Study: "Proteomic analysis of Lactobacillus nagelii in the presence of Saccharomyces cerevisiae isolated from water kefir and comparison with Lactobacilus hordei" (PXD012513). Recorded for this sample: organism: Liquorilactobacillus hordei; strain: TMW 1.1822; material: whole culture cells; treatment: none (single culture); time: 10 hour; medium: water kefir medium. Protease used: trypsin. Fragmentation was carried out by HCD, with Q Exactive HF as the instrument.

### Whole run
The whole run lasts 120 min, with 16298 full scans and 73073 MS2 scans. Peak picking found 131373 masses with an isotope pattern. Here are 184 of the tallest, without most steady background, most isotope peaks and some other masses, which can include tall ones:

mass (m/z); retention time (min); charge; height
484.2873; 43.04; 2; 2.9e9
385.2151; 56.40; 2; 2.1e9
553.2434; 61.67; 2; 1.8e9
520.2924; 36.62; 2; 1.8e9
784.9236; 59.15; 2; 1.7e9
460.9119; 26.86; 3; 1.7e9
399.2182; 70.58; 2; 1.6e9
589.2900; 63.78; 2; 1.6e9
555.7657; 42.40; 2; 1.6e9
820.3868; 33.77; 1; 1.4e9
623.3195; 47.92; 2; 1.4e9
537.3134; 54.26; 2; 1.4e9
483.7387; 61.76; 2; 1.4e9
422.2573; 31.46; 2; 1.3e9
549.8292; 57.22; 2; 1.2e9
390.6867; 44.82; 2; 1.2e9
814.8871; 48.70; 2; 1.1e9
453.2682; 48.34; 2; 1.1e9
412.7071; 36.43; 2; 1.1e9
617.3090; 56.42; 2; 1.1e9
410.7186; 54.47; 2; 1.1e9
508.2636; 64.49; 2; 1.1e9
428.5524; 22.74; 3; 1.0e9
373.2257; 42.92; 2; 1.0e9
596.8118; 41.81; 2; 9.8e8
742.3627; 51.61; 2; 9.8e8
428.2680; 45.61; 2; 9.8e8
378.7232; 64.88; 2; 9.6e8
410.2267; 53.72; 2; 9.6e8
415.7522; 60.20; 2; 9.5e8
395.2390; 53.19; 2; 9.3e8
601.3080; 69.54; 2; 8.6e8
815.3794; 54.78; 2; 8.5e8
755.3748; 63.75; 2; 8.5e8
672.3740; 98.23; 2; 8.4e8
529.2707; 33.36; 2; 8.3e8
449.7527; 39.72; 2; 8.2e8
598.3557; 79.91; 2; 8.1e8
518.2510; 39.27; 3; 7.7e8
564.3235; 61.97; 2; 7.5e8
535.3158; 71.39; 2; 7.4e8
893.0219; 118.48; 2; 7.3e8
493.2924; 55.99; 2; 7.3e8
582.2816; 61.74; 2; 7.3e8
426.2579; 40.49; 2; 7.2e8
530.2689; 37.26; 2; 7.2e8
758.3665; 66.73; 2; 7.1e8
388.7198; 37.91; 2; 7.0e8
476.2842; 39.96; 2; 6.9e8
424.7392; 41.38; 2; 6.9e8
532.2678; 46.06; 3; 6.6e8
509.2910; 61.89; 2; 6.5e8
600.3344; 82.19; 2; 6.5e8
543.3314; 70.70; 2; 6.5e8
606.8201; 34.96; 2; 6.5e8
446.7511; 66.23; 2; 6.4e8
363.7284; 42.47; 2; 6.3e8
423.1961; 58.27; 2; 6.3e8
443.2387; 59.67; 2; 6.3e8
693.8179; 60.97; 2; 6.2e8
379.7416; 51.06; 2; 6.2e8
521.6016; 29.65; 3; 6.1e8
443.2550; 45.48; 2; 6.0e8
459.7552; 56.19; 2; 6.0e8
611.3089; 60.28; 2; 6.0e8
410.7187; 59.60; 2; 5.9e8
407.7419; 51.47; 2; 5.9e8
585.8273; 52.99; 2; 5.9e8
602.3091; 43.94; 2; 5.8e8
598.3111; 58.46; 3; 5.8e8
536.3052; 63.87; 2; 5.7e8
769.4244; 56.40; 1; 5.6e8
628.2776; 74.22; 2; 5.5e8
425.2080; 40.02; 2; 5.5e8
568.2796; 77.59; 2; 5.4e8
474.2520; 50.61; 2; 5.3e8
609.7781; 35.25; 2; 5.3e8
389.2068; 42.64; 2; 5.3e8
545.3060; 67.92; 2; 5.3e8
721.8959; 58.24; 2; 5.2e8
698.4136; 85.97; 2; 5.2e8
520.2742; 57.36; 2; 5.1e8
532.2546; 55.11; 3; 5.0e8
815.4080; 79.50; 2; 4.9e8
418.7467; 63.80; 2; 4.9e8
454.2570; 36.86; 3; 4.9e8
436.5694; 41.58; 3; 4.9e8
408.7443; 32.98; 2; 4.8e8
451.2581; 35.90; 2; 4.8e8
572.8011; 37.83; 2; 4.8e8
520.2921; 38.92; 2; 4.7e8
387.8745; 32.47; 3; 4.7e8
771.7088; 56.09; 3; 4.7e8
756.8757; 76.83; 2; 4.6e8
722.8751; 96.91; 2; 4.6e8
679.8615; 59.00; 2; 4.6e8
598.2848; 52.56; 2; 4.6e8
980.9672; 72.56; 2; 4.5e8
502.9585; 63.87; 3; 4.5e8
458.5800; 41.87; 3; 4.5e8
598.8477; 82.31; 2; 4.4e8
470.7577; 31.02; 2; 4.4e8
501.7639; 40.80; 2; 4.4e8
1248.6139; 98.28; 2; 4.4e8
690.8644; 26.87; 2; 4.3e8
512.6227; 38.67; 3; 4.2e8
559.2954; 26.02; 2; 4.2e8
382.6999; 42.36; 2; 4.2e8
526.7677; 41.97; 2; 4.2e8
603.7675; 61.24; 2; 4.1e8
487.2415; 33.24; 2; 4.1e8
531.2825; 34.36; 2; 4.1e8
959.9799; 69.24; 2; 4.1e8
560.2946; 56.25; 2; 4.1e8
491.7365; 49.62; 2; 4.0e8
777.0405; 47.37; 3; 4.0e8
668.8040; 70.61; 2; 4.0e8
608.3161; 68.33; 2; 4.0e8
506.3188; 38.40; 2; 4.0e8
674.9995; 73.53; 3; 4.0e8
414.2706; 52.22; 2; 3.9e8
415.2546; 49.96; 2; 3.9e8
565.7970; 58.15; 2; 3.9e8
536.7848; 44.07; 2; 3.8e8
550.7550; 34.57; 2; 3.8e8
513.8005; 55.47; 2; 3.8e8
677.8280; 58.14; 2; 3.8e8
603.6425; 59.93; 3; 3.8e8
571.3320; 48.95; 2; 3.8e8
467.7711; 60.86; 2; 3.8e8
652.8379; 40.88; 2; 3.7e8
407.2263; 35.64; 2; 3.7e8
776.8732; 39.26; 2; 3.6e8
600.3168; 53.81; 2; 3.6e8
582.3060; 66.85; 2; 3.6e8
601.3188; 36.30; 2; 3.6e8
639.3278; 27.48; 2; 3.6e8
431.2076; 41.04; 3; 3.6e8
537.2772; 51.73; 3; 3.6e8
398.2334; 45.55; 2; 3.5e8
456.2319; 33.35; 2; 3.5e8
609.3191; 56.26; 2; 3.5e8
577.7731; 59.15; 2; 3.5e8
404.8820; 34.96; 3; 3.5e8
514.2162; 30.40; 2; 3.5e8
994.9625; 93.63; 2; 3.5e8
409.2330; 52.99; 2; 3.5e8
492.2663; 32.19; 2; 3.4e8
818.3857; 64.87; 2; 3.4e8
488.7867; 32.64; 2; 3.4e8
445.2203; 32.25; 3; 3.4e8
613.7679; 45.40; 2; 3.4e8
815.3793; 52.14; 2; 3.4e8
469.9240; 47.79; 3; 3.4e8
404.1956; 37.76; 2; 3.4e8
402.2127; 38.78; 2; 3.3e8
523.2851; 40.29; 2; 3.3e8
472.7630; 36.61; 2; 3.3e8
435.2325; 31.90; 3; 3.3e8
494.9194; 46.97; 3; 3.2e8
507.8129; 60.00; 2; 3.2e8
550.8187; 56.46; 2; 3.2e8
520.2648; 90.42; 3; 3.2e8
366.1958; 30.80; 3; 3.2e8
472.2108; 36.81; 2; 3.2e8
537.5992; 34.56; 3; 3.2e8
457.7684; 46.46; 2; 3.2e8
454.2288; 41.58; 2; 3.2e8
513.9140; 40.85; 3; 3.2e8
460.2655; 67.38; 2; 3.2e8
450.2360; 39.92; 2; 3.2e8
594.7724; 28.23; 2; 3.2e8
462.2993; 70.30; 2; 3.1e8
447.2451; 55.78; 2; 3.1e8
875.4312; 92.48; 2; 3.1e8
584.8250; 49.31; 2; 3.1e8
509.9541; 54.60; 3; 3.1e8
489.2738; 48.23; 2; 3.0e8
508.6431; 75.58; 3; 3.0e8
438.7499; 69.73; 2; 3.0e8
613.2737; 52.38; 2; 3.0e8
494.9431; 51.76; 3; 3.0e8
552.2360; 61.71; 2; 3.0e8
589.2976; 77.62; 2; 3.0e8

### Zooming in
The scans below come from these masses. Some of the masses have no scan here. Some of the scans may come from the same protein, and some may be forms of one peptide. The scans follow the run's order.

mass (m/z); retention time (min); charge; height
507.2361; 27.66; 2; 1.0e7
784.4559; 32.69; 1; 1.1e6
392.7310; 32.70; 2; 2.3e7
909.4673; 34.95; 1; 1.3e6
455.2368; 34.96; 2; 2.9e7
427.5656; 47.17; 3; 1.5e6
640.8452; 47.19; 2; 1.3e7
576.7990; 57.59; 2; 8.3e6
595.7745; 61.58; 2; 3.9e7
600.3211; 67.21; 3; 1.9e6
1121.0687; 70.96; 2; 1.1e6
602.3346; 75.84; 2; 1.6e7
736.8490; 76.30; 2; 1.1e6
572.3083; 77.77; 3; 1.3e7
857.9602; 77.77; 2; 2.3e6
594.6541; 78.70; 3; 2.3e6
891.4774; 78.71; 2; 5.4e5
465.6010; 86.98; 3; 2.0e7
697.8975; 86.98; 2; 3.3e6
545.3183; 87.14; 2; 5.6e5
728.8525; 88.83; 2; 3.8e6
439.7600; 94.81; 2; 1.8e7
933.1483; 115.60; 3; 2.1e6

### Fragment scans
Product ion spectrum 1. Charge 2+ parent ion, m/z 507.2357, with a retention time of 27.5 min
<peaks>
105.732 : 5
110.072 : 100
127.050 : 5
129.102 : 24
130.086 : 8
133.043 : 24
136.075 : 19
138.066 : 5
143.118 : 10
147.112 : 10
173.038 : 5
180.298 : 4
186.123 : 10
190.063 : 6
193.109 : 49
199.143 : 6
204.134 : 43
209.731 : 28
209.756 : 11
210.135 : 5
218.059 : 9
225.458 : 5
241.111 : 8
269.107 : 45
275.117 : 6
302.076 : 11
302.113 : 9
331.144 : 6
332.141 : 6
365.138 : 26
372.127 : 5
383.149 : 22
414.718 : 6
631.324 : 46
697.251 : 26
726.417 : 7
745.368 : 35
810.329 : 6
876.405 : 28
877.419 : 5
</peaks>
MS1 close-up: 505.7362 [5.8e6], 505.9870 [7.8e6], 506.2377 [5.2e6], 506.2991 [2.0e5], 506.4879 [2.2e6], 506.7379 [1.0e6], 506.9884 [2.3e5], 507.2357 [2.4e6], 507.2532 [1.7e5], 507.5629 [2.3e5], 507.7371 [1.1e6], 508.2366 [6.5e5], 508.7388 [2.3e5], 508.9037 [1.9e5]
Matched peaks:
| m/z | ion |
|---|---|
| 147.112 | y1 |
| 204.134 | y2 |
| 631.324 | y6 |
| 745.368 | y7 |
| 876.405 | y8 |
| 269.107 | b2 |
| 383.149 | b3 |
| 697.251 | b6 |
| 129.102 | y1-18 |
| 130.086 | y1-17 |
| 186.123 | y2-18 |
| 365.138 | b3-18 |
| 241.111 | a2 |
| 190.063 | internal C[+57.0215]G-28 |
| 218.059 | internal C[+57.0215]G |
| 331.144 | internal C[+57.0215]GI |
| 110.072 | H immonium |
| 133.043 | C(cam) immonium |
Interpretation: HMNPC[+57.0215]GIGK
Match confidence: confident, 99%

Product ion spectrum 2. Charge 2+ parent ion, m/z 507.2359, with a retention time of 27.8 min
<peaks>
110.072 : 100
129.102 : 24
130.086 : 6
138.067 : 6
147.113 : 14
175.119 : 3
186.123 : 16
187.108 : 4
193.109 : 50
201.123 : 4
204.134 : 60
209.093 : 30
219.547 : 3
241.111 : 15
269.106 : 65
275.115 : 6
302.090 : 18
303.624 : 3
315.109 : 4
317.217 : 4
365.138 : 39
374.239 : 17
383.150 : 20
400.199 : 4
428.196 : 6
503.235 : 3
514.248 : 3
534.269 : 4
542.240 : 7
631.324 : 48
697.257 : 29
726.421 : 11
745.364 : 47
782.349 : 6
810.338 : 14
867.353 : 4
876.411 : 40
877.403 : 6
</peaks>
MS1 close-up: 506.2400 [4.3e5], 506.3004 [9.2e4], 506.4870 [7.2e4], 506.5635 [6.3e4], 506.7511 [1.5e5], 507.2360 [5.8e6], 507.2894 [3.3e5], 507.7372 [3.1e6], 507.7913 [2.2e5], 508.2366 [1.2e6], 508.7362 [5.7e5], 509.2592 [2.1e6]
The same precursor as scan 1 and at about the same time. Shared peaks include that scan's b2, b3, b6, y1, y2, y6, y7 and y8.
Matched peaks:
| m/z | ion |
|---|---|
| 147.113 | y1 |
| 204.134 | y2 |
| 317.217 | y3 |
| 374.239 | y4 |
| 534.269 | y5 |
| 631.324 | y6 |
| 745.364 | y7 |
| 876.411 | y8 |
| 269.106 | b2 |
| 383.150 | b3 |
| 697.257 | b6 |
| 810.338 | b7 |
| 867.353 | b8 |
| 129.102 | y1-18 |
| 130.086 | y1-17 |
| 186.123 | y2-18 |
| 187.108 | y2-17 |
| 365.138 | b3-18 |
| 241.111 | a2 |
| 428.196 | internal PC[+57.0215]GI |
| 110.072 | H immonium |
Interpretation: HMNPC[+57.0215]GIGK
Match confidence: confident, 99%

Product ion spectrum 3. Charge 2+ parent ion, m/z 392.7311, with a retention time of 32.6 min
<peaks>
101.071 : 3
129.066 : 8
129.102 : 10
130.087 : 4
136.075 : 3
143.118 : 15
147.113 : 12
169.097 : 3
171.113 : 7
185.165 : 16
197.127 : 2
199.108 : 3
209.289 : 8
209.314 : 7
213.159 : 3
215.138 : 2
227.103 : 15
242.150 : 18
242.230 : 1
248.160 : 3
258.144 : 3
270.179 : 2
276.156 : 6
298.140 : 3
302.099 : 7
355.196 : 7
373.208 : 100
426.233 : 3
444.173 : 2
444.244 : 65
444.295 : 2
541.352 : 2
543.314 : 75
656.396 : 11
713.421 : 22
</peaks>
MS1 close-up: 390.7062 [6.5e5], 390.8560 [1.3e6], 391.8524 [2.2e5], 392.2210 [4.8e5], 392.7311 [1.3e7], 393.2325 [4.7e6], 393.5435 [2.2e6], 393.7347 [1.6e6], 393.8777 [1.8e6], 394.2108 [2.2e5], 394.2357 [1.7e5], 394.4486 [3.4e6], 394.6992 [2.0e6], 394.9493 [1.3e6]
Matched peaks:
| m/z | ion |
|---|---|
| 147.113 | y1 |
| 276.156 | y2 |
| 373.208 | y3 |
| 444.244 | y4 |
| 543.314 | y5 |
| 656.396 | y6 |
| 713.421 | y7 |
| 129.066 | b2 |
| 242.150 | b3 |
| 129.102 | y1-18 |
| 130.087 | y1-17 |
| 258.144 | y2-18 |
| 355.196 | y3-18 |
| 426.233 | y4-18 |
| 101.071 | a2 |
| 143.118 | internal GI-28 |
| 169.097 | internal AP |
| 171.113 | internal GI |
| 185.165 | internal IV-28 |
| 199.108 | internal PE-28 |
| 213.159 | internal IV |
| 227.103 | internal PE |
| 270.179 | internal GIV |
| 298.140 | internal APE |
Interpretation: AGIVAPEK
Match confidence: confident, 99%

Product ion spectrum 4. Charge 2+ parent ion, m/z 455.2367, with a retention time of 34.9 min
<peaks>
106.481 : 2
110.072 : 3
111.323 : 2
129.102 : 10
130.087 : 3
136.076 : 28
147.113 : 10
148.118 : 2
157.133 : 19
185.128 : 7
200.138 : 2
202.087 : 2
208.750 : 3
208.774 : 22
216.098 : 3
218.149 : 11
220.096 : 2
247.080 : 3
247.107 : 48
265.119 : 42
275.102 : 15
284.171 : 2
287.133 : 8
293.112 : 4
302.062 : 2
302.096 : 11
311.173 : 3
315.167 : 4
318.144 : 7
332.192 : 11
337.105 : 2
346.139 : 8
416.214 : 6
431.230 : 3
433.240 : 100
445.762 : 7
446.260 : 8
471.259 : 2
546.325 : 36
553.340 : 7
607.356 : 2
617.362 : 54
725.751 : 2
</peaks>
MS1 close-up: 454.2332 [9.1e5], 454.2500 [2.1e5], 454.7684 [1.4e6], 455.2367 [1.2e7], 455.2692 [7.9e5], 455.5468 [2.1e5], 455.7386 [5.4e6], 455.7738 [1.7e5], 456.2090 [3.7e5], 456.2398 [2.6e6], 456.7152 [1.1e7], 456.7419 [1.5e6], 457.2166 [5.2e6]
Matched peaks:
| m/z | ion |
|---|---|
| 147.113 | y1 |
| 218.149 | y2 |
| 332.192 | y3 |
| 433.240 | y4 |
| 546.325 | y5 |
| 617.362 | y6 |
| 293.112 | b2 |
| 129.102 | y1-18 |
| 130.087 | y1-17 |
| 200.138 | y2-18 |
| 315.167 | y3-17 |
| 416.214 | y4-17 |
| 275.102 | b2-18 |
| 346.139 | b3-18 |
| 265.119 | a2 |
| 157.133 | internal AI-28 |
| 185.128 | internal AI |
| 216.098 | internal TN |
| 287.133 | internal TNA |
| 136.076 | Y immonium |
| 148.118 | y1 13C |
Interpretation: EYAITNAK
Match confidence: confident, 99%

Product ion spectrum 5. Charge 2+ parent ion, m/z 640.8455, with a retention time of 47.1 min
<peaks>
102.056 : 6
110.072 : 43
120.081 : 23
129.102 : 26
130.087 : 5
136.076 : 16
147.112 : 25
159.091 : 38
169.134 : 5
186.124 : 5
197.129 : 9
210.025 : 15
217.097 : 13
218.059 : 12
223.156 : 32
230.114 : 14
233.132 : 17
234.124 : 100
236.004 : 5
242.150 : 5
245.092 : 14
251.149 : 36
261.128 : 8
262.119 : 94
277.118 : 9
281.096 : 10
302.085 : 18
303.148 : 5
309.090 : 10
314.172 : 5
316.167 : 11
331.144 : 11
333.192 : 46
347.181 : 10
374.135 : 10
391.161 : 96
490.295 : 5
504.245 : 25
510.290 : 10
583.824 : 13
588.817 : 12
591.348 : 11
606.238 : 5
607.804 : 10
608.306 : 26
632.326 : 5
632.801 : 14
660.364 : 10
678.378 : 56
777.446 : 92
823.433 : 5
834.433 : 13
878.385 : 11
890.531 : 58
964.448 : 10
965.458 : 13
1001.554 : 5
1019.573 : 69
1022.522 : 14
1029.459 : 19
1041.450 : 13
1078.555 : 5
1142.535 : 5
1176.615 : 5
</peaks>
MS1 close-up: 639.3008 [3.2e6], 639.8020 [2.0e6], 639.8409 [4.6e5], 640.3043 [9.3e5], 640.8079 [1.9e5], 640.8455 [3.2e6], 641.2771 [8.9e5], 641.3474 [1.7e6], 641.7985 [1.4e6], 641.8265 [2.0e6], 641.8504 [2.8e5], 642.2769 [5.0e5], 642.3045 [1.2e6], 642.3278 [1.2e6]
Matched peaks:
| m/z | ion |
|---|---|
| 147.112 | y1 |
| 490.295 | y5 |
| 591.348 | y6 |
| 678.378 | y7 |
| 777.446 | y8 |
| 890.531 | y9 |
| 1019.573 | y10 |
| 510.290 | y10^2 |
| 583.824 | y11^2 |
| 262.119 | b2 |
| 391.161 | b3 |
| 504.245 | b4 |
| 129.102 | y1-18 |
| 130.087 | y1-17 |
| 660.364 | y7-18 |
| 1001.554 | y10-18 |
| 245.092 | b2-17 |
| 374.135 | b3-17 |
| 234.124 | a2 |
| 632.326 | prec-17^2 |
| 277.118 | internal FE |
| 102.056 | E immonium |
| 120.081 | F immonium |
Interpretation: NFEIVSTGGTKK
Match confidence: confident, 99%

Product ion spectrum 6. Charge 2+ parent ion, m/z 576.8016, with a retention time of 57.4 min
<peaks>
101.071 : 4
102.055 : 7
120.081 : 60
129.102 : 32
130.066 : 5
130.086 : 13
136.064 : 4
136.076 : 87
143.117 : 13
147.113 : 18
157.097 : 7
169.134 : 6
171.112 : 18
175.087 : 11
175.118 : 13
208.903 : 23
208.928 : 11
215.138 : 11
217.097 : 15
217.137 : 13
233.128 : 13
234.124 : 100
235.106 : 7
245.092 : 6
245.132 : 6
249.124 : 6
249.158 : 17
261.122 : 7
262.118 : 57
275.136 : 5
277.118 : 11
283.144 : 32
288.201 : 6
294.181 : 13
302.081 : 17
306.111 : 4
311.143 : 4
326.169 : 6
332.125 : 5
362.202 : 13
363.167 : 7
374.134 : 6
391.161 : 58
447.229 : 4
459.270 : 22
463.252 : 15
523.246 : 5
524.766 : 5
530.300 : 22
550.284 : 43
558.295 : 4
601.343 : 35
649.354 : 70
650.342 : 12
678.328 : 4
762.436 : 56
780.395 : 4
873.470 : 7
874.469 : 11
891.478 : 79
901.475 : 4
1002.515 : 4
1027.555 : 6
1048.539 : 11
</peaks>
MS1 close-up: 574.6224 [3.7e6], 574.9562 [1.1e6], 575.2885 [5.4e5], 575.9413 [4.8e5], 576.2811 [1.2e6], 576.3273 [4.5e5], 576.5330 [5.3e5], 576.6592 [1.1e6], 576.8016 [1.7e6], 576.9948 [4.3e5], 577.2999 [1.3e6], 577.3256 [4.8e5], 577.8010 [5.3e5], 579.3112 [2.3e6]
Relative to scan 5, this peptide measures about 128.09 Da lighter. Shared peaks include scan 5's b2, b3 and y1. Moved by the same mass: that scan's y5 to 362.202 (y4 here), y6 to 463.252 (y5 here), y7 to 550.284 (y6 here), y8 to 649.354 (y7 here), y9 to 762.436 (y8 here).
Matched peaks:
| m/z | ion |
|---|---|
| 147.113 | y1 |
| 362.202 | y4 |
| 463.252 | y5 |
| 550.284 | y6 |
| 649.354 | y7 |
| 762.436 | y8 |
| 891.478 | y9 |
| 262.118 | b2 |
| 391.161 | b3 |
| 129.102 | y1-18 |
| 130.086 | y1-17 |
| 873.470 | y9-18 |
| 245.092 | b2-17 |
| 374.134 | b3-17 |
| 234.124 | a2 |
| 363.167 | a3 |
| 249.124 | internal FE-28 |
| 277.118 | internal FE |
| 102.055 | E immonium |
| 120.081 | F immonium |
Interpretation: NFEIVSTGGTK
Match confidence: fairly confident, 90%

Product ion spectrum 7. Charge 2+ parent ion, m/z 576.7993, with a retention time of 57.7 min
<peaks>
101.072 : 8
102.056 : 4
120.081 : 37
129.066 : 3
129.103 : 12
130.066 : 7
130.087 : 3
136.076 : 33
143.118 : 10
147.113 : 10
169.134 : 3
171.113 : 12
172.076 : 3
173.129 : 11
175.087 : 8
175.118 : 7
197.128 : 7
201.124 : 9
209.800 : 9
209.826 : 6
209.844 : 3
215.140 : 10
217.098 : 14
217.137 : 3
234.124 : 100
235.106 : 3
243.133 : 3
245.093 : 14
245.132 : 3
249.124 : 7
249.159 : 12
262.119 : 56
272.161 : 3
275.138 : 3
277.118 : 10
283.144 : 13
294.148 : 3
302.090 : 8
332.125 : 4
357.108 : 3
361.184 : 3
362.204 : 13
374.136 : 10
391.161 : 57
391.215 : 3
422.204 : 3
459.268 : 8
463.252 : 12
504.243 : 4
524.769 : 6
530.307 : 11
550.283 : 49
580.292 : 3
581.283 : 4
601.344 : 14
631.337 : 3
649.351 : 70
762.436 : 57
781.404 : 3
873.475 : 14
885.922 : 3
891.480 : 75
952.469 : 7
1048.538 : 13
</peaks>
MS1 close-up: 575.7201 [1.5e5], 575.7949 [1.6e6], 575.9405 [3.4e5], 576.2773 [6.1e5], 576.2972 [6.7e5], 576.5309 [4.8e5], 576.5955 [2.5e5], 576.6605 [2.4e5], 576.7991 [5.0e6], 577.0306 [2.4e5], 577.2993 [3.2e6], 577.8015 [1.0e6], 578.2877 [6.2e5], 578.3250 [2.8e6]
The same precursor as scan 6 and at about the same time. The peaks in common include that scan's b3, y1, y4, y5, y6, y7, y8 and y9.
Matched peaks:
| m/z | ion |
|---|---|
| 147.113 | y1 |
| 362.204 | y4 |
| 463.252 | y5 |
| 550.283 | y6 |
| 649.351 | y7 |
| 762.436 | y8 |
| 891.480 | y9 |
| 262.119 | b2 |
| 391.161 | b3 |
| 504.243 | b4 |
| 129.103 | y1-18 |
| 130.087 | y1-17 |
| 631.337 | y7-18 |
| 873.475 | y9-18 |
| 245.093 | b2-17 |
| 374.136 | b3-17 |
| 234.124 | a2 |
| 215.140 | internal EI-28 |
| 243.133 | internal EI |
| 249.124 | internal FE-28 |
| 277.118 | internal FE |
| 102.056 | E immonium |
| 120.081 | F immonium |
Interpretation: NFEIVSTGGTK
Match confidence: confident, 99%

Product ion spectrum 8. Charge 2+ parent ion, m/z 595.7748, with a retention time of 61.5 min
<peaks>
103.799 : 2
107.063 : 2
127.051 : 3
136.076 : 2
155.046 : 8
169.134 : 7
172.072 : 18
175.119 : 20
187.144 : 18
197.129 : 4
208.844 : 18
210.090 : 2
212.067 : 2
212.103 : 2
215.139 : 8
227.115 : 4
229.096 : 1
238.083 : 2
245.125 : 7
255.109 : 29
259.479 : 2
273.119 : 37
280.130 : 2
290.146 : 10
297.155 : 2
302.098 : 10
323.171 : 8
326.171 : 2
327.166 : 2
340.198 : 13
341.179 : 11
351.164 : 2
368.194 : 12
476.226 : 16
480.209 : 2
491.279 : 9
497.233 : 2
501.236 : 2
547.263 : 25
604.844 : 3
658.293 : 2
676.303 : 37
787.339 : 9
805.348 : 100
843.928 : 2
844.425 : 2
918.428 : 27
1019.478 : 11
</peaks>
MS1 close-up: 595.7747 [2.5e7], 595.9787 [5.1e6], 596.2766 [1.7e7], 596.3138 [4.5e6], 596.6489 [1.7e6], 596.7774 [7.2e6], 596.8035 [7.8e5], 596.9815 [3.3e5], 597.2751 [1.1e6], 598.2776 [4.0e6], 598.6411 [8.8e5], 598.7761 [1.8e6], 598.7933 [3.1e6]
Matched peaks:
| m/z | ion |
|---|---|
| 175.119 | y1 |
| 290.146 | y2 |
| 476.226 | y3 |
| 547.263 | y4 |
| 676.303 | y5 |
| 805.348 | y6 |
| 918.428 | y7 |
| 1019.478 | y8 |
| 172.072 | b2 |
| 273.119 | b3 |
| 658.293 | y5-18 |
| 787.339 | y6-18 |
| 501.236 | y8-18^2 |
| 155.046 | b2-17 |
| 255.109 | b3-18 |
| 368.194 | b4-18 |
| 497.233 | b5-18 |
| 245.125 | a3 |
| 187.144 | internal TI-28 |
| 197.129 | internal TI-18 |
| 215.139 | internal TI |
Interpretation: GNTIEEAWDR
Match confidence: confident, 99%

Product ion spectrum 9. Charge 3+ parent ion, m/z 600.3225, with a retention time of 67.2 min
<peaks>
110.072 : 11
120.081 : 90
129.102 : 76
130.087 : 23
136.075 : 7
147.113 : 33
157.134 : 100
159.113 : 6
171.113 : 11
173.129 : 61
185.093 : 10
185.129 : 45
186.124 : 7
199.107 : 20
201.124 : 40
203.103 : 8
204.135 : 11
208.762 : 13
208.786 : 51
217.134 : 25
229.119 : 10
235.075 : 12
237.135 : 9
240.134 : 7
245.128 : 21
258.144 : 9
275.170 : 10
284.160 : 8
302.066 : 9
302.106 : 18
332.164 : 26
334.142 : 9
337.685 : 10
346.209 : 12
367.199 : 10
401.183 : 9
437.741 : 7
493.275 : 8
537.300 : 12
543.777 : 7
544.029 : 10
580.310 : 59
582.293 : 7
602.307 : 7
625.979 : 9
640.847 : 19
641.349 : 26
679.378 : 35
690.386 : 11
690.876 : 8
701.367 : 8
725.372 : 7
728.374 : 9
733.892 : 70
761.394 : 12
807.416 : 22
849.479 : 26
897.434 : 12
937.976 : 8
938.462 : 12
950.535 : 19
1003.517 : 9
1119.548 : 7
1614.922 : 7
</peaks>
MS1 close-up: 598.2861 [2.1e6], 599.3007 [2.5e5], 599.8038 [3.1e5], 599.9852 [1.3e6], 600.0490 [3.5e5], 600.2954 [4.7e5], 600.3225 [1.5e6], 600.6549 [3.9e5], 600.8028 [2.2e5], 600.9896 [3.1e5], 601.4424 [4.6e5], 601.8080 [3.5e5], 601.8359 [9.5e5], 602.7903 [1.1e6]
Matched peaks:
| m/z | ion |
|---|---|
| 147.113 | y1 |
| 275.170 | y2 |
| 346.209 | y3 |
| 493.275 | y4 |
| 580.310 | y5 |
| 679.378 | y6 |
| 849.479 | y8 |
| 950.535 | y9 |
| 640.847 | y12^2 |
| 690.386 | y13^2 |
| 733.892 | y14^2 |
| 807.416 | y15^2 |
| 185.129 | b2 |
| 332.164 | b3 |
| 129.102 | y1-18 |
| 130.087 | y1-17 |
| 258.144 | y2-17 |
| 401.183 | b4-18 |
| 157.134 | a2 |
| 171.113 | internal GL |
| 235.075 | internal M[+15.9949]S |
| 334.142 | internal M[+15.9949]SV |
| 120.081 | F immonium |
| 641.349 | y12^2 13C |
Interpretation: ALM[+15.9949]SVSDKTGLVSFAQK as its M+1 isotope
Match confidence: confident, 99%

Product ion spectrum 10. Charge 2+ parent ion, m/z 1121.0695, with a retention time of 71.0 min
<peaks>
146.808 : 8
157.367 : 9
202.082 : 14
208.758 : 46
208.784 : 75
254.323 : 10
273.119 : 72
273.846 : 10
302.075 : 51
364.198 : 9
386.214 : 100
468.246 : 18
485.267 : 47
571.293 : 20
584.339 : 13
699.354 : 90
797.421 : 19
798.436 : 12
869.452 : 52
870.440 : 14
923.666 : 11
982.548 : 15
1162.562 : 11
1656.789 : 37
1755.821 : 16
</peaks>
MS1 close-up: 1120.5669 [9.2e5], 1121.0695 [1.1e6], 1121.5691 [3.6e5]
Matched peaks:
| m/z | ion |
|---|---|
| 386.214 | y3 |
| 571.293 | y5 |
| 699.354 | y7 |
| 869.452 | y9 |
| 982.548 | y10 |
| 1656.789 | y16 |
| 202.082 | b2 |
| 273.119 | b3 |
| 485.267 | b5 |
| 584.339 | b6 |
| 468.246 | b5-17 |
Interpretation: SNAIVVTNDDQTLGIGAGQPNR as its M+1 isotope
Match confidence: fairly confident, 90%

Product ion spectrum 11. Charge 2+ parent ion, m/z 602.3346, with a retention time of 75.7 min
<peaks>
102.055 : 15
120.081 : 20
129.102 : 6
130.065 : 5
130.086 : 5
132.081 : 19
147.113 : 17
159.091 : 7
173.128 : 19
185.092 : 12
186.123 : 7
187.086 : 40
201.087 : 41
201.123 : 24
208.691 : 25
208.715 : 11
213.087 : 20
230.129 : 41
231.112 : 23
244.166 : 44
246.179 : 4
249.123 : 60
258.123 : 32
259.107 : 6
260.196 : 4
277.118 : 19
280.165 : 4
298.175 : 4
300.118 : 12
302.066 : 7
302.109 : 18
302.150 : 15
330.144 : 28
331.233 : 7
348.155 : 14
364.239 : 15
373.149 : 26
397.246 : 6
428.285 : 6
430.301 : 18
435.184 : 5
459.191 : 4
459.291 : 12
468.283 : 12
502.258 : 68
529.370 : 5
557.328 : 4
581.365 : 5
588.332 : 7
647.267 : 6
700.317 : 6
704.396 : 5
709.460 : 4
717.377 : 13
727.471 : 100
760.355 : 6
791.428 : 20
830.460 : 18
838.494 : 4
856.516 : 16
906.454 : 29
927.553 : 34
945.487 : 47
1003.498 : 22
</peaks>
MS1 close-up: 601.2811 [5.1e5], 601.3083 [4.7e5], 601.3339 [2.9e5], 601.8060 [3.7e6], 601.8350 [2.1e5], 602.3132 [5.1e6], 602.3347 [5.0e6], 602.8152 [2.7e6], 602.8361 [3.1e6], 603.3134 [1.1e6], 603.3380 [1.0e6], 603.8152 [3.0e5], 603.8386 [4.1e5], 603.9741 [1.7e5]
Matched peaks:
| m/z | ion |
|---|---|
| 147.113 | y1 |
| 260.196 | y2 |
| 331.233 | y3 |
| 430.301 | y4 |
| 529.370 | y5 |
| 727.471 | y7 |
| 364.239 | y7^2 |
| 856.516 | y8 |
| 927.553 | y9 |
| 277.118 | b2 |
| 348.155 | b3 |
| 129.102 | y1-18 |
| 130.086 | y1-17 |
| 709.460 | y7-18 |
| 838.494 | y8-18 |
| 259.107 | b2-18 |
| 330.144 | b3-18 |
| 459.191 | b4-18 |
| 102.055 | a1 |
| 249.123 | a2 |
| 397.246 | internal PTVV |
| 468.283 | internal PTVVA |
| 581.365 | internal PTVVAL |
| 120.081 | F immonium |
Interpretation: EFAEPTVVALK
Match confidence: confident, 99%
Another precursor seems to contribute: LSPDSFEALPK, charge 2, m/z 602.32; its peaks: b2 201.123, y2 244.166, b3 298.175, y4 428.285, y5 557.328, y6 704.396, y7 791.428, y8 906.454

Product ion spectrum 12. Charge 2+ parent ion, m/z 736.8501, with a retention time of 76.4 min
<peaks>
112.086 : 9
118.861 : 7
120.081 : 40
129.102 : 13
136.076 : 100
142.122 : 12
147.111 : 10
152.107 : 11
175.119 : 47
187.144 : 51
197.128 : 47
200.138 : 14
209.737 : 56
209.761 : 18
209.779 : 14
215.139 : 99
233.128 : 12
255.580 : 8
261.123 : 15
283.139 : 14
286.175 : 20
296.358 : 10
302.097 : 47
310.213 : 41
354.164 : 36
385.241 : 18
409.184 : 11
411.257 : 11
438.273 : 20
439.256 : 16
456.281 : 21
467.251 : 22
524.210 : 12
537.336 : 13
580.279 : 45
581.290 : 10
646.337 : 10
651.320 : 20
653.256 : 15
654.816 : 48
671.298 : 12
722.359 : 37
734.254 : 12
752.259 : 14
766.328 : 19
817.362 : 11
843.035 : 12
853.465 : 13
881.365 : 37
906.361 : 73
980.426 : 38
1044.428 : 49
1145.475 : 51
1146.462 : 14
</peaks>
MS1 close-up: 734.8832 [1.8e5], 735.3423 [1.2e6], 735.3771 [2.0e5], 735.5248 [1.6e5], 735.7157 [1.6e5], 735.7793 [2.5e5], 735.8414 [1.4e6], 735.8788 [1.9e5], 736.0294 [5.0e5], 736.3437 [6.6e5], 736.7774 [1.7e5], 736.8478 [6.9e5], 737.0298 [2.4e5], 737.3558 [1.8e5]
Matched peaks:
| m/z | ion |
|---|---|
| 175.119 | y1 |
| 409.184 | y3 |
| 524.210 | y4 |
| 653.256 | y5 |
| 881.365 | y7 |
| 1044.428 | y8 |
| 1145.475 | y9 |
| 215.139 | b2 |
| 817.362 | y7-64 |
| 980.426 | y8-64 |
| 671.298 | y11-18^2 |
| 197.128 | b2-18 |
| 310.213 | b3-18 |
| 411.257 | b4-18 |
| 187.144 | a2 |
| 112.086 | R-17 immonium |
| 136.076 | Y immonium |
Interpretation: LTLTYDLEDSM[+15.9949]R
Match confidence: confident, 99%

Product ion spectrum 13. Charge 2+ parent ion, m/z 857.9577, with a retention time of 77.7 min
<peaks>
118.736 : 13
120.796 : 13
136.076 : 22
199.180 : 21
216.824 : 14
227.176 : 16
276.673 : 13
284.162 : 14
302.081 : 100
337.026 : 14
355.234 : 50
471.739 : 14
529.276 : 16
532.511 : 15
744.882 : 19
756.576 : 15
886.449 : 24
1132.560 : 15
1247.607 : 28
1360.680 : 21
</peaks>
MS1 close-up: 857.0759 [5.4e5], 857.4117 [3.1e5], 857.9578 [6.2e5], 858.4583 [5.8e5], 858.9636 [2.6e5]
Matched peaks:
| m/z | ion |
|---|---|
| 529.276 | y4 |
| 886.449 | y7 |
| 1132.560 | y9 |
| 1247.607 | y10 |
| 1360.680 | y11 |
| 744.882 | y12^2 |
| 227.176 | b2 |
| 355.234 | b3 |
| 199.180 | a2 |
Interpretation: LLQLDFVNKDEQPR
Match confidence: fairly confident, 90%

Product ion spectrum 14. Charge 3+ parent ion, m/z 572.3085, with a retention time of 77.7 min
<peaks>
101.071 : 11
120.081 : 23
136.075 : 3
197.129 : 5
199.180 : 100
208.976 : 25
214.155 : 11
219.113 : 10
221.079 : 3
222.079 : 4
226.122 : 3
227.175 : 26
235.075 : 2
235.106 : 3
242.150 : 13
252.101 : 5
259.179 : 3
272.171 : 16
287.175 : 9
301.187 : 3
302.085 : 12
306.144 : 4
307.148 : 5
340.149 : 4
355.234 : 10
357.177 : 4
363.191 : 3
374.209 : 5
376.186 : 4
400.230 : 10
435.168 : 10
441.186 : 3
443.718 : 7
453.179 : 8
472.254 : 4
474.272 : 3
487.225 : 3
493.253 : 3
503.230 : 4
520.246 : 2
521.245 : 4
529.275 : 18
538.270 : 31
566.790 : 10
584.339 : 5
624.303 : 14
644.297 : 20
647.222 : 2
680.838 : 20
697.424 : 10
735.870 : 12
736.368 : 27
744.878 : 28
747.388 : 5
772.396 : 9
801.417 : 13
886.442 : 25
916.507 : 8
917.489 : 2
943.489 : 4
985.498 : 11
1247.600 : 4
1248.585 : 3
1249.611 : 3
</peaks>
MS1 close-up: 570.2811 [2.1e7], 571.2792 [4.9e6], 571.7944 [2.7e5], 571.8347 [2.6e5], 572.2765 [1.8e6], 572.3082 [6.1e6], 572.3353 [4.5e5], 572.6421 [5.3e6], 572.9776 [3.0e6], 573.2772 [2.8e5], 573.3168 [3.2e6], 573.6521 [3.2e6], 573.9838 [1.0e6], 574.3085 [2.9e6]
The same neutral mass as scan 13, in a different charge state and at about the same time. Shared peaks include scan 13's b2, b3, y4, y7, y10 and y12^2.
Matched peaks:
| m/z | ion |
|---|---|
| 272.171 | y2 |
| 400.230 | y3 |
| 529.275 | y4 |
| 644.297 | y5 |
| 772.396 | y6 |
| 886.442 | y7 |
| 443.718 | y7^2 |
| 985.498 | y8 |
| 493.253 | y8^2 |
| 566.790 | y9^2 |
| 1247.600 | y10 |
| 624.303 | y10^2 |
| 680.838 | y11^2 |
| 744.878 | y12^2 |
| 801.417 | y13^2 |
| 227.175 | b2 |
| 355.234 | b3 |
| 735.870 | y12-18^2 |
| 736.368 | y12-17^2 |
| 199.180 | a2 |
| 214.155 | internal LQ-28 |
| 242.150 | internal LQ |
| 357.177 | internal QLD |
| 376.186 | internal LDF |
| 101.071 | Q immonium |
| 120.081 | F immonium |
Interpretation: LLQLDFVNKDEQPR
Match confidence: confident, 99%

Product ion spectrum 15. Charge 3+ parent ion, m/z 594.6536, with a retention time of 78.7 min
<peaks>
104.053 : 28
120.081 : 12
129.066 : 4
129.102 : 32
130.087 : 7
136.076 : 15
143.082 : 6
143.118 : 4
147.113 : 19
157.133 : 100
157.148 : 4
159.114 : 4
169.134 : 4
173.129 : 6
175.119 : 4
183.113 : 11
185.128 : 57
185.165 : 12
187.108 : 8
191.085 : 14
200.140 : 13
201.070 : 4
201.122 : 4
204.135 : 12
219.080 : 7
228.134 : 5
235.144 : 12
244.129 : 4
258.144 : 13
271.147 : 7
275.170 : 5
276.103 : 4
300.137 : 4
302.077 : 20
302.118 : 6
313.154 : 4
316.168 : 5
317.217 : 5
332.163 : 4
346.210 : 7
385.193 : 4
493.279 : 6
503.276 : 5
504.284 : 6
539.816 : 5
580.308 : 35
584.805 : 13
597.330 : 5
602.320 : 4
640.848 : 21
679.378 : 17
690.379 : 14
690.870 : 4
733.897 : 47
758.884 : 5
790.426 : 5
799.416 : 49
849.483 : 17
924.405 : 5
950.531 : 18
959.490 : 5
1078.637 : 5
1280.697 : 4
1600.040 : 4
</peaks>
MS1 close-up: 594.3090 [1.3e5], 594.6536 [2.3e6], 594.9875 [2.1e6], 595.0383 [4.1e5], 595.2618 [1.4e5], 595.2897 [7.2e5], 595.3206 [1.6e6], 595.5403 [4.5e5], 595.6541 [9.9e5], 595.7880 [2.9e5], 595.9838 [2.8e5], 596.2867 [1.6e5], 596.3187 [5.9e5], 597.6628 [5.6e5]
Matched peaks:
| m/z | ion |
|---|---|
| 147.113 | y1 |
| 275.170 | y2 |
| 346.210 | y3 |
| 493.279 | y4 |
| 580.308 | y5 |
| 679.378 | y6 |
| 849.483 | y8 |
| 950.531 | y9 |
| 1078.637 | y10 |
| 539.816 | y10^2 |
| 597.330 | y11^2 |
| 1280.697 | y12 |
| 640.848 | y12^2 |
| 690.379 | y13^2 |
| 733.897 | y14^2 |
| 799.416 | y15^2 |
| 185.128 | b2 |
| 316.168 | b3 |
| 129.102 | y1-18 |
| 130.087 | y1-17 |
| 258.144 | y2-17 |
| 385.193 | b4-18 |
| 157.133 | a2 |
| 159.114 | internal SV-28 |
| 187.108 | internal SV |
| 191.085 | internal MS-28 |
| 201.070 | internal MS-18 |
| 219.080 | internal MS |
| 244.129 | internal DK |
| 332.163 | internal LMS |
| 104.053 | M immonium |
| 120.081 | F immonium |
Interpretation: ALMSVSDKTGLVSFAQK
Match confidence: confident, 99%

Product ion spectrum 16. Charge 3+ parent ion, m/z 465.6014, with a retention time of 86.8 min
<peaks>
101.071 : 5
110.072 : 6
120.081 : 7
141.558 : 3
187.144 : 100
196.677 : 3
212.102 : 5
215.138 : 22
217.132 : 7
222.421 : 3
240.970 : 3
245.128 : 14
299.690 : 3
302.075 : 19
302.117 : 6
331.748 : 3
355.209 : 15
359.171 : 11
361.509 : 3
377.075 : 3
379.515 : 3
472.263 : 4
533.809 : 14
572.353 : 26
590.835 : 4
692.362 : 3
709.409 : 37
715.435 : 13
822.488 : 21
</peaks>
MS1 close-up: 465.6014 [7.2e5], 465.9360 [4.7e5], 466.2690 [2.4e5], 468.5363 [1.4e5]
Matched peaks:
| m/z | ion |
|---|---|
| 572.353 | y6 |
| 709.409 | y7 |
| 355.209 | y7^2 |
| 822.488 | y8 |
| 533.809 | y10^2 |
| 590.835 | y11^2 |
| 215.138 | b2 |
| 187.144 | a2 |
| 212.102 | internal NP |
| 217.132 | internal PF-28 |
| 245.128 | internal PF |
| 359.171 | internal NPF |
| 110.072 | H immonium |
| 120.081 | F immonium |
Interpretation: TLNPFIHGGLLGR
Match confidence: fairly confident, 90%

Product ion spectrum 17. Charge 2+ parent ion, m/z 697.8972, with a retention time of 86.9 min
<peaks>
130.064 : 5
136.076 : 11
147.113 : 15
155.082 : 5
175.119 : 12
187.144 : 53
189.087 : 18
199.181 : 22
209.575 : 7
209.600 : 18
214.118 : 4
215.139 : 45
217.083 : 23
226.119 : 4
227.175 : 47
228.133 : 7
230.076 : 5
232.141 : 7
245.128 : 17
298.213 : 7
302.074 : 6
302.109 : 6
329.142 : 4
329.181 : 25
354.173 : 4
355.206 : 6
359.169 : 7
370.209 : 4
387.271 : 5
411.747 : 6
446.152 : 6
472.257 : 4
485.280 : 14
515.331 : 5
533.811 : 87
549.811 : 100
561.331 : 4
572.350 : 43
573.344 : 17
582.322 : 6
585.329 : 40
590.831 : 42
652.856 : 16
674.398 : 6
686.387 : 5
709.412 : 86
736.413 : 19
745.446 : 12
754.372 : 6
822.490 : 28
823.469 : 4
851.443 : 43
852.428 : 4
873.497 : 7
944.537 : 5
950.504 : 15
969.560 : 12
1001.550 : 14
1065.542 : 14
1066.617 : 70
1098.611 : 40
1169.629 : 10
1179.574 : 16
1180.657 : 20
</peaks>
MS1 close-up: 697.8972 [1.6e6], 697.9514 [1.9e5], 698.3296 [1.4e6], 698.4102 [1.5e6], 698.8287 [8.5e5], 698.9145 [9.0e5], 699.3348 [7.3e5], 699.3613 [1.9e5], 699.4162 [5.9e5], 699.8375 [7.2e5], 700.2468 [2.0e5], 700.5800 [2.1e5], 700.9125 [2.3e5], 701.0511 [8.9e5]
Same neutral mass as scan 16, at another charge and at about the same time. Recurring here: scan 16's b2, y6, y7, y7^2, y8, y10^2 and y11^2.
Matched peaks:
| m/z | ion |
|---|---|
| 175.119 | y1 |
| 232.141 | y2 |
| 515.331 | y5 |
| 572.350 | y6 |
| 709.412 | y7 |
| 355.206 | y7^2 |
| 822.490 | y8 |
| 411.747 | y8^2 |
| 969.560 | y9 |
| 485.280 | y9^2 |
| 1066.617 | y10 |
| 533.811 | y10^2 |
| 1180.657 | y11 |
| 590.831 | y11^2 |
| 215.139 | b2 |
| 329.181 | b3 |
| 686.387 | b6 |
| 582.322 | b11^2 |
| 187.144 | a2 |
| 228.133 | internal LN |
| 245.128 | internal PF |
| 359.169 | internal NPF |
| 472.257 | internal LNPF |
Interpretation: TLNPFIHGGLLGR
Match confidence: confident, 99%
Another precursor seems to contribute: LLAPGAQAITDVVK, charge 2, m/z 698.41; its peaks: y1 147.113, b2 227.175, b3 298.213, y7 745.446, y8 873.497, y9 944.537, y11 1098.611

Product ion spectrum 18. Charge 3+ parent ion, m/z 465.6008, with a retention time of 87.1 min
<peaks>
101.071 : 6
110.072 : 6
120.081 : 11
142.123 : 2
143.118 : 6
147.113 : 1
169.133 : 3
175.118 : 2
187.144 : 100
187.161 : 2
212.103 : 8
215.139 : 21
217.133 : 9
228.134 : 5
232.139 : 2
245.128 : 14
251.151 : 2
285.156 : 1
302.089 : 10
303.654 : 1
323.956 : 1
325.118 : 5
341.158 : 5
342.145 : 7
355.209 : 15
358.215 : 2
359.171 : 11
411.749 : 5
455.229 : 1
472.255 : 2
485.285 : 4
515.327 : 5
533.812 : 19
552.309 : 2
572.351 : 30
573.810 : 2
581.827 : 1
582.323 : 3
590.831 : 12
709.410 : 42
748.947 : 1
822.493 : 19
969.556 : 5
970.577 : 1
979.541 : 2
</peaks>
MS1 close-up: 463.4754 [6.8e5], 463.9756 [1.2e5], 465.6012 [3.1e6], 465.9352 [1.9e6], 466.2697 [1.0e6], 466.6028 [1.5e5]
The same neutral mass as scan 17, in a different charge state and at about the same time. The peaks in common include scan 17's y7, y7^2, y8, y8^2, y9, y9^2, y10^2 and y11^2.
Matched peaks:
| m/z | ion |
|---|---|
| 175.118 | y1 |
| 232.139 | y2 |
| 515.327 | y5 |
| 572.351 | y6 |
| 709.410 | y7 |
| 355.209 | y7^2 |
| 822.493 | y8 |
| 411.749 | y8^2 |
| 969.556 | y9 |
| 485.285 | y9^2 |
| 533.812 | y10^2 |
| 590.831 | y11^2 |
| 215.139 | b2 |
| 582.323 | b11^2 |
| 573.810 | b11-17^2 |
| 187.144 | a2 |
| 212.103 | internal NP |
| 217.133 | internal PF-28 |
| 228.134 | internal LN |
| 245.128 | internal PF |
| 251.151 | internal IH |
| 358.215 | internal PFI |
| 359.171 | internal NPF |
| 472.255 | internal LNPF |
| 110.072 | H immonium |
| 120.081 | F immonium |
Interpretation: TLNPFIHGGLLGR
Match confidence: confident, 99%

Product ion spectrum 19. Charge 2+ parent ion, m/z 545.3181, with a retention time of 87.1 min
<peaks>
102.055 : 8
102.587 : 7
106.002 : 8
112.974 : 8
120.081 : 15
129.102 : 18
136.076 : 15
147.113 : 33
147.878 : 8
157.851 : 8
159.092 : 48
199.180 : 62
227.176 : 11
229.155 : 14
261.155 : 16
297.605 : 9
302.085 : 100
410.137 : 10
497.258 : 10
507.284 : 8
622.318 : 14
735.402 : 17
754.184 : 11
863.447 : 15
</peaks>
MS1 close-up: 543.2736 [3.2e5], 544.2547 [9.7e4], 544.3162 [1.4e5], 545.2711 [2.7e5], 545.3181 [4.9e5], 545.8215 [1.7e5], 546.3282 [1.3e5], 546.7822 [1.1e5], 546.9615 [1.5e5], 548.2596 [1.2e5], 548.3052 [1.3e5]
Relative to scan 13, the neutral mass is about 625.28 Da lighter. The peaks in common include scan 13's b2. Moved by the same mass: that scan's y10 to 622.318 (y5 here), y11 to 735.402 (y6 here).
Matched peaks:
| m/z | ion |
|---|---|
| 147.113 | y1 |
| 261.155 | y2 |
| 622.318 | y5 |
| 735.402 | y6 |
| 227.176 | b2 |
| 129.102 | y1-18 |
| 199.180 | a2 |
| 120.081 | F immonium |
Interpretation: LLQLDFVNK
Match confidence: confident, 99%

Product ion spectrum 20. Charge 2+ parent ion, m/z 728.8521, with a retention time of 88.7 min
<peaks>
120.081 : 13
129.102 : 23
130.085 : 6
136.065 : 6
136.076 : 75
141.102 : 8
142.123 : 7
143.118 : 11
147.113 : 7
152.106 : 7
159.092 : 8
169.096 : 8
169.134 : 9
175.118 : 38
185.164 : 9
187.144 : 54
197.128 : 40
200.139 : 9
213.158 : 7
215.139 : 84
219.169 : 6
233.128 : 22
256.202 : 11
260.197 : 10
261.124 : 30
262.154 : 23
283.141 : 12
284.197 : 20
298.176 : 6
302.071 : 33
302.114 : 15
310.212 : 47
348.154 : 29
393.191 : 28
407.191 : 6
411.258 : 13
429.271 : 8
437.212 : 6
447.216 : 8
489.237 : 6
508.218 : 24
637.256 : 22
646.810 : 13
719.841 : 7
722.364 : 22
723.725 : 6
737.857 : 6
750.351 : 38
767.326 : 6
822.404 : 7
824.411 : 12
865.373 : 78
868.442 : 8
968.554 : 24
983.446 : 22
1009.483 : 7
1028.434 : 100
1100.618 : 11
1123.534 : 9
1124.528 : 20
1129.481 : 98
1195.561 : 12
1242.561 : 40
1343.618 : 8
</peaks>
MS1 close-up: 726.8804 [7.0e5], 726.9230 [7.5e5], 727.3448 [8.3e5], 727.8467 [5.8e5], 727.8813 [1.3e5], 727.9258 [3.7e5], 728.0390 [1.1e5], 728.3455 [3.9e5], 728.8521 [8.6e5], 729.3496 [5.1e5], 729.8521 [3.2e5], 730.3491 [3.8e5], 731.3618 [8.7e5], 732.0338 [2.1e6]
Against scan 12, the neutral mass is about 16.00 Da lighter. Shared peaks include scan 12's b2 and y1. Shifted by that mass: that scan's y3 to 393.191, y4 to 508.218, y5 to 637.256, y7 to 865.373, y8 to 1028.434.
Matched peaks:
| m/z | ion |
|---|---|
| 175.118 | y1 |
| 393.191 | y3 |
| 508.218 | y4 |
| 637.256 | y5 |
| 750.351 | y6 |
| 865.373 | y7 |
| 1028.434 | y8 |
| 1129.481 | y9 |
| 1242.561 | y10 |
| 1343.618 | y11 |
| 215.139 | b2 |
| 429.271 | b4 |
| 197.128 | b2-18 |
| 310.212 | b3-18 |
| 411.258 | b4-18 |
| 187.144 | a2 |
| 719.841 | prec-18^2 |
| 136.076 | Y immonium |
Interpretation: LTLTYDLEDSMR
Match confidence: confident, 99%

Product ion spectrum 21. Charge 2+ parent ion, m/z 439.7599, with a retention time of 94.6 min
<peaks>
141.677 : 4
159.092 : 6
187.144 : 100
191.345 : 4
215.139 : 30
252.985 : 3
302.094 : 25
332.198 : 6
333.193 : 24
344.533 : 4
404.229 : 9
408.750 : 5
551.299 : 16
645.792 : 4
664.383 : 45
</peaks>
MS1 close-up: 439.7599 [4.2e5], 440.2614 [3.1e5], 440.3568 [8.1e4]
Matched peaks:
| m/z | ion |
|---|---|
| 333.193 | y2 |
| 404.229 | y3 |
| 551.299 | y4 |
| 664.383 | y5 |
| 215.139 | b2 |
| 187.144 | a2 |
| 332.198 | internal LFA |
| 159.092 | W immonium |
Interpretation: TLLFAWK
Match confidence: confident, 99%

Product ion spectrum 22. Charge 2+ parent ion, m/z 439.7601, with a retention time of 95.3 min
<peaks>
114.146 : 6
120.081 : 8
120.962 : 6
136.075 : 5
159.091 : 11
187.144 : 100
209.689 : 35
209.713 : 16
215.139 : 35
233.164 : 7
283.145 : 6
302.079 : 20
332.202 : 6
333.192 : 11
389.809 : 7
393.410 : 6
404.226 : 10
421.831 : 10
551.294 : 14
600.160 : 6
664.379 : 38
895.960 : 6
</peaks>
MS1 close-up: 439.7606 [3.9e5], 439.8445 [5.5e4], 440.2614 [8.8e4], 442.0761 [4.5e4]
The same precursor as scan 21. The peaks in common include scan 21's b2, y2, y3, y4 and y5.
Matched peaks:
| m/z | ion |
|---|---|
| 333.192 | y2 |
| 404.226 | y3 |
| 551.294 | y4 |
| 664.379 | y5 |
| 215.139 | b2 |
| 187.144 | a2 |
| 120.081 | F immonium |
| 159.091 | W immonium |
Interpretation: TLLFAWK
Match confidence: confident, 99%

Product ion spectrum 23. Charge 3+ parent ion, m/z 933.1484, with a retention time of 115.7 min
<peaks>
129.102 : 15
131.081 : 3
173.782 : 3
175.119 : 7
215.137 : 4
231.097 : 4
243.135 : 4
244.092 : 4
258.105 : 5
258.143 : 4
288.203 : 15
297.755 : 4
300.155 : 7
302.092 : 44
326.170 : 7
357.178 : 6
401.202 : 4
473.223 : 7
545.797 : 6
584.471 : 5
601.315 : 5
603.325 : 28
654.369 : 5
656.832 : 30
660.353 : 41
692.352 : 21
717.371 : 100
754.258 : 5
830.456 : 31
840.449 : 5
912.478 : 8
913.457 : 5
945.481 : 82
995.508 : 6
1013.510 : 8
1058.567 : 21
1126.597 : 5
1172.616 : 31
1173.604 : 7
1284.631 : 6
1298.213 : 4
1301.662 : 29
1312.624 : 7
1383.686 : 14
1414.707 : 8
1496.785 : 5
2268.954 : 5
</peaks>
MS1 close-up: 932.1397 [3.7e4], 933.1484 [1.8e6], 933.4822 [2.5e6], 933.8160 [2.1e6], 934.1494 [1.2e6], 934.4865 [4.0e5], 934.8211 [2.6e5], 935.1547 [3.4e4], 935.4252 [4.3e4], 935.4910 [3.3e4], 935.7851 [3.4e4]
Matched peaks:
| m/z | ion |
|---|---|
| 175.119 | y1 |
| 288.203 | y2 |
| 603.325 | y5 |
| 660.353 | y6 |
| 717.371 | y7 |
| 830.456 | y8 |
| 945.481 | y9 |
| 1058.567 | y10 |
| 1172.616 | y11 |
| 1301.662 | y12 |
| 231.097 | b2 |
| 473.223 | b4 |
| 601.315 | b5 |
| 912.478 | b8 |
| 1013.510 | b9 |
| 1126.597 | b10 |
| 656.832 | b12^2 |
| 1383.686 | b13 |
| 692.352 | b13^2 |
| 1496.785 | b14 |
| 1284.631 | y12-17 |
| 326.170 | b3-18 |
| 995.508 | b9-18 |
| 215.137 | internal TI |
| 243.135 | internal IE |
| 244.092 | internal EN |
| 258.143 | internal EK |
| 300.155 | internal LAD |
| 357.178 | internal IEN |
| 401.202 | internal TLAD |
Interpretation: ETIEKPDVTLADAIENIDIGGPSMLR
Match confidence: confident, 99%

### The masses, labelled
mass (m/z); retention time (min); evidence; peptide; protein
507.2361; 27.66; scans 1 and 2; HMNPC[+57.0215]GIGK; purH
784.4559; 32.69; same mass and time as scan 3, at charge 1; AGIVAPEK; purH
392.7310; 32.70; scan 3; AGIVAPEK; purH
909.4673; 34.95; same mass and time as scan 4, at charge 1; EYAITNAK; purH
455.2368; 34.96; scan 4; EYAITNAK; purH
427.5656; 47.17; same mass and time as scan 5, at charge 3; NFEIVSTGGTKK; purH
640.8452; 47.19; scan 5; NFEIVSTGGTKK; purH
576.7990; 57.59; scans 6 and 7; NFEIVSTGGTK; purH
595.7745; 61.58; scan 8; GNTIEEAWDR; purH
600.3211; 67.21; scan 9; ALM[+15.9949]SVSDKTGLVSFAQK as its M+1 isotope; purH
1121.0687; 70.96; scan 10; SNAIVVTNDDQTLGIGAGQPNR as its M+1 isotope; purH
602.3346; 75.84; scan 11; EFAEPTVVALK; purH
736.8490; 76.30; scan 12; LTLTYDLEDSM[+15.9949]R; purH
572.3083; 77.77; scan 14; LLQLDFVNKDEQPR; purH
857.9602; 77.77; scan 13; LLQLDFVNKDEQPR; purH
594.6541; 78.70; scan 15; ALMSVSDKTGLVSFAQK; purH
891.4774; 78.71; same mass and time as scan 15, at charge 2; ALMSVSDKTGLVSFAQK; purH
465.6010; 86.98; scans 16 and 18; TLNPFIHGGLLGR; purH
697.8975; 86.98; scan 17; TLNPFIHGGLLGR; purH
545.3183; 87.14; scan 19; LLQLDFVNK; purH
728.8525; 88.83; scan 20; LTLTYDLEDSMR; purH
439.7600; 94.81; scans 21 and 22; TLLFAWK; purH
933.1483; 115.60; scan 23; ETIEKPDVTLADAIENIDIGGPSMLR; purH

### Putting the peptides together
- Scans 1, 2, 3, 4, 5, 6, 7, 8, 9, 10, 11, 12, 13, 14, 15, 16, 17, 18, 19, 20, 21, 22 and 23: 15 peptides of Bifunctional purine biosynthesis protein PurH (purH, A0A3Q8CX91, Liquorilactobacillus hordei). These scans cover residues 4-20, 25-36, 64-76, 106-131, 193-212, 231-238, 262-291, 348-361, 401-407 and 414-435 of its 512 residues.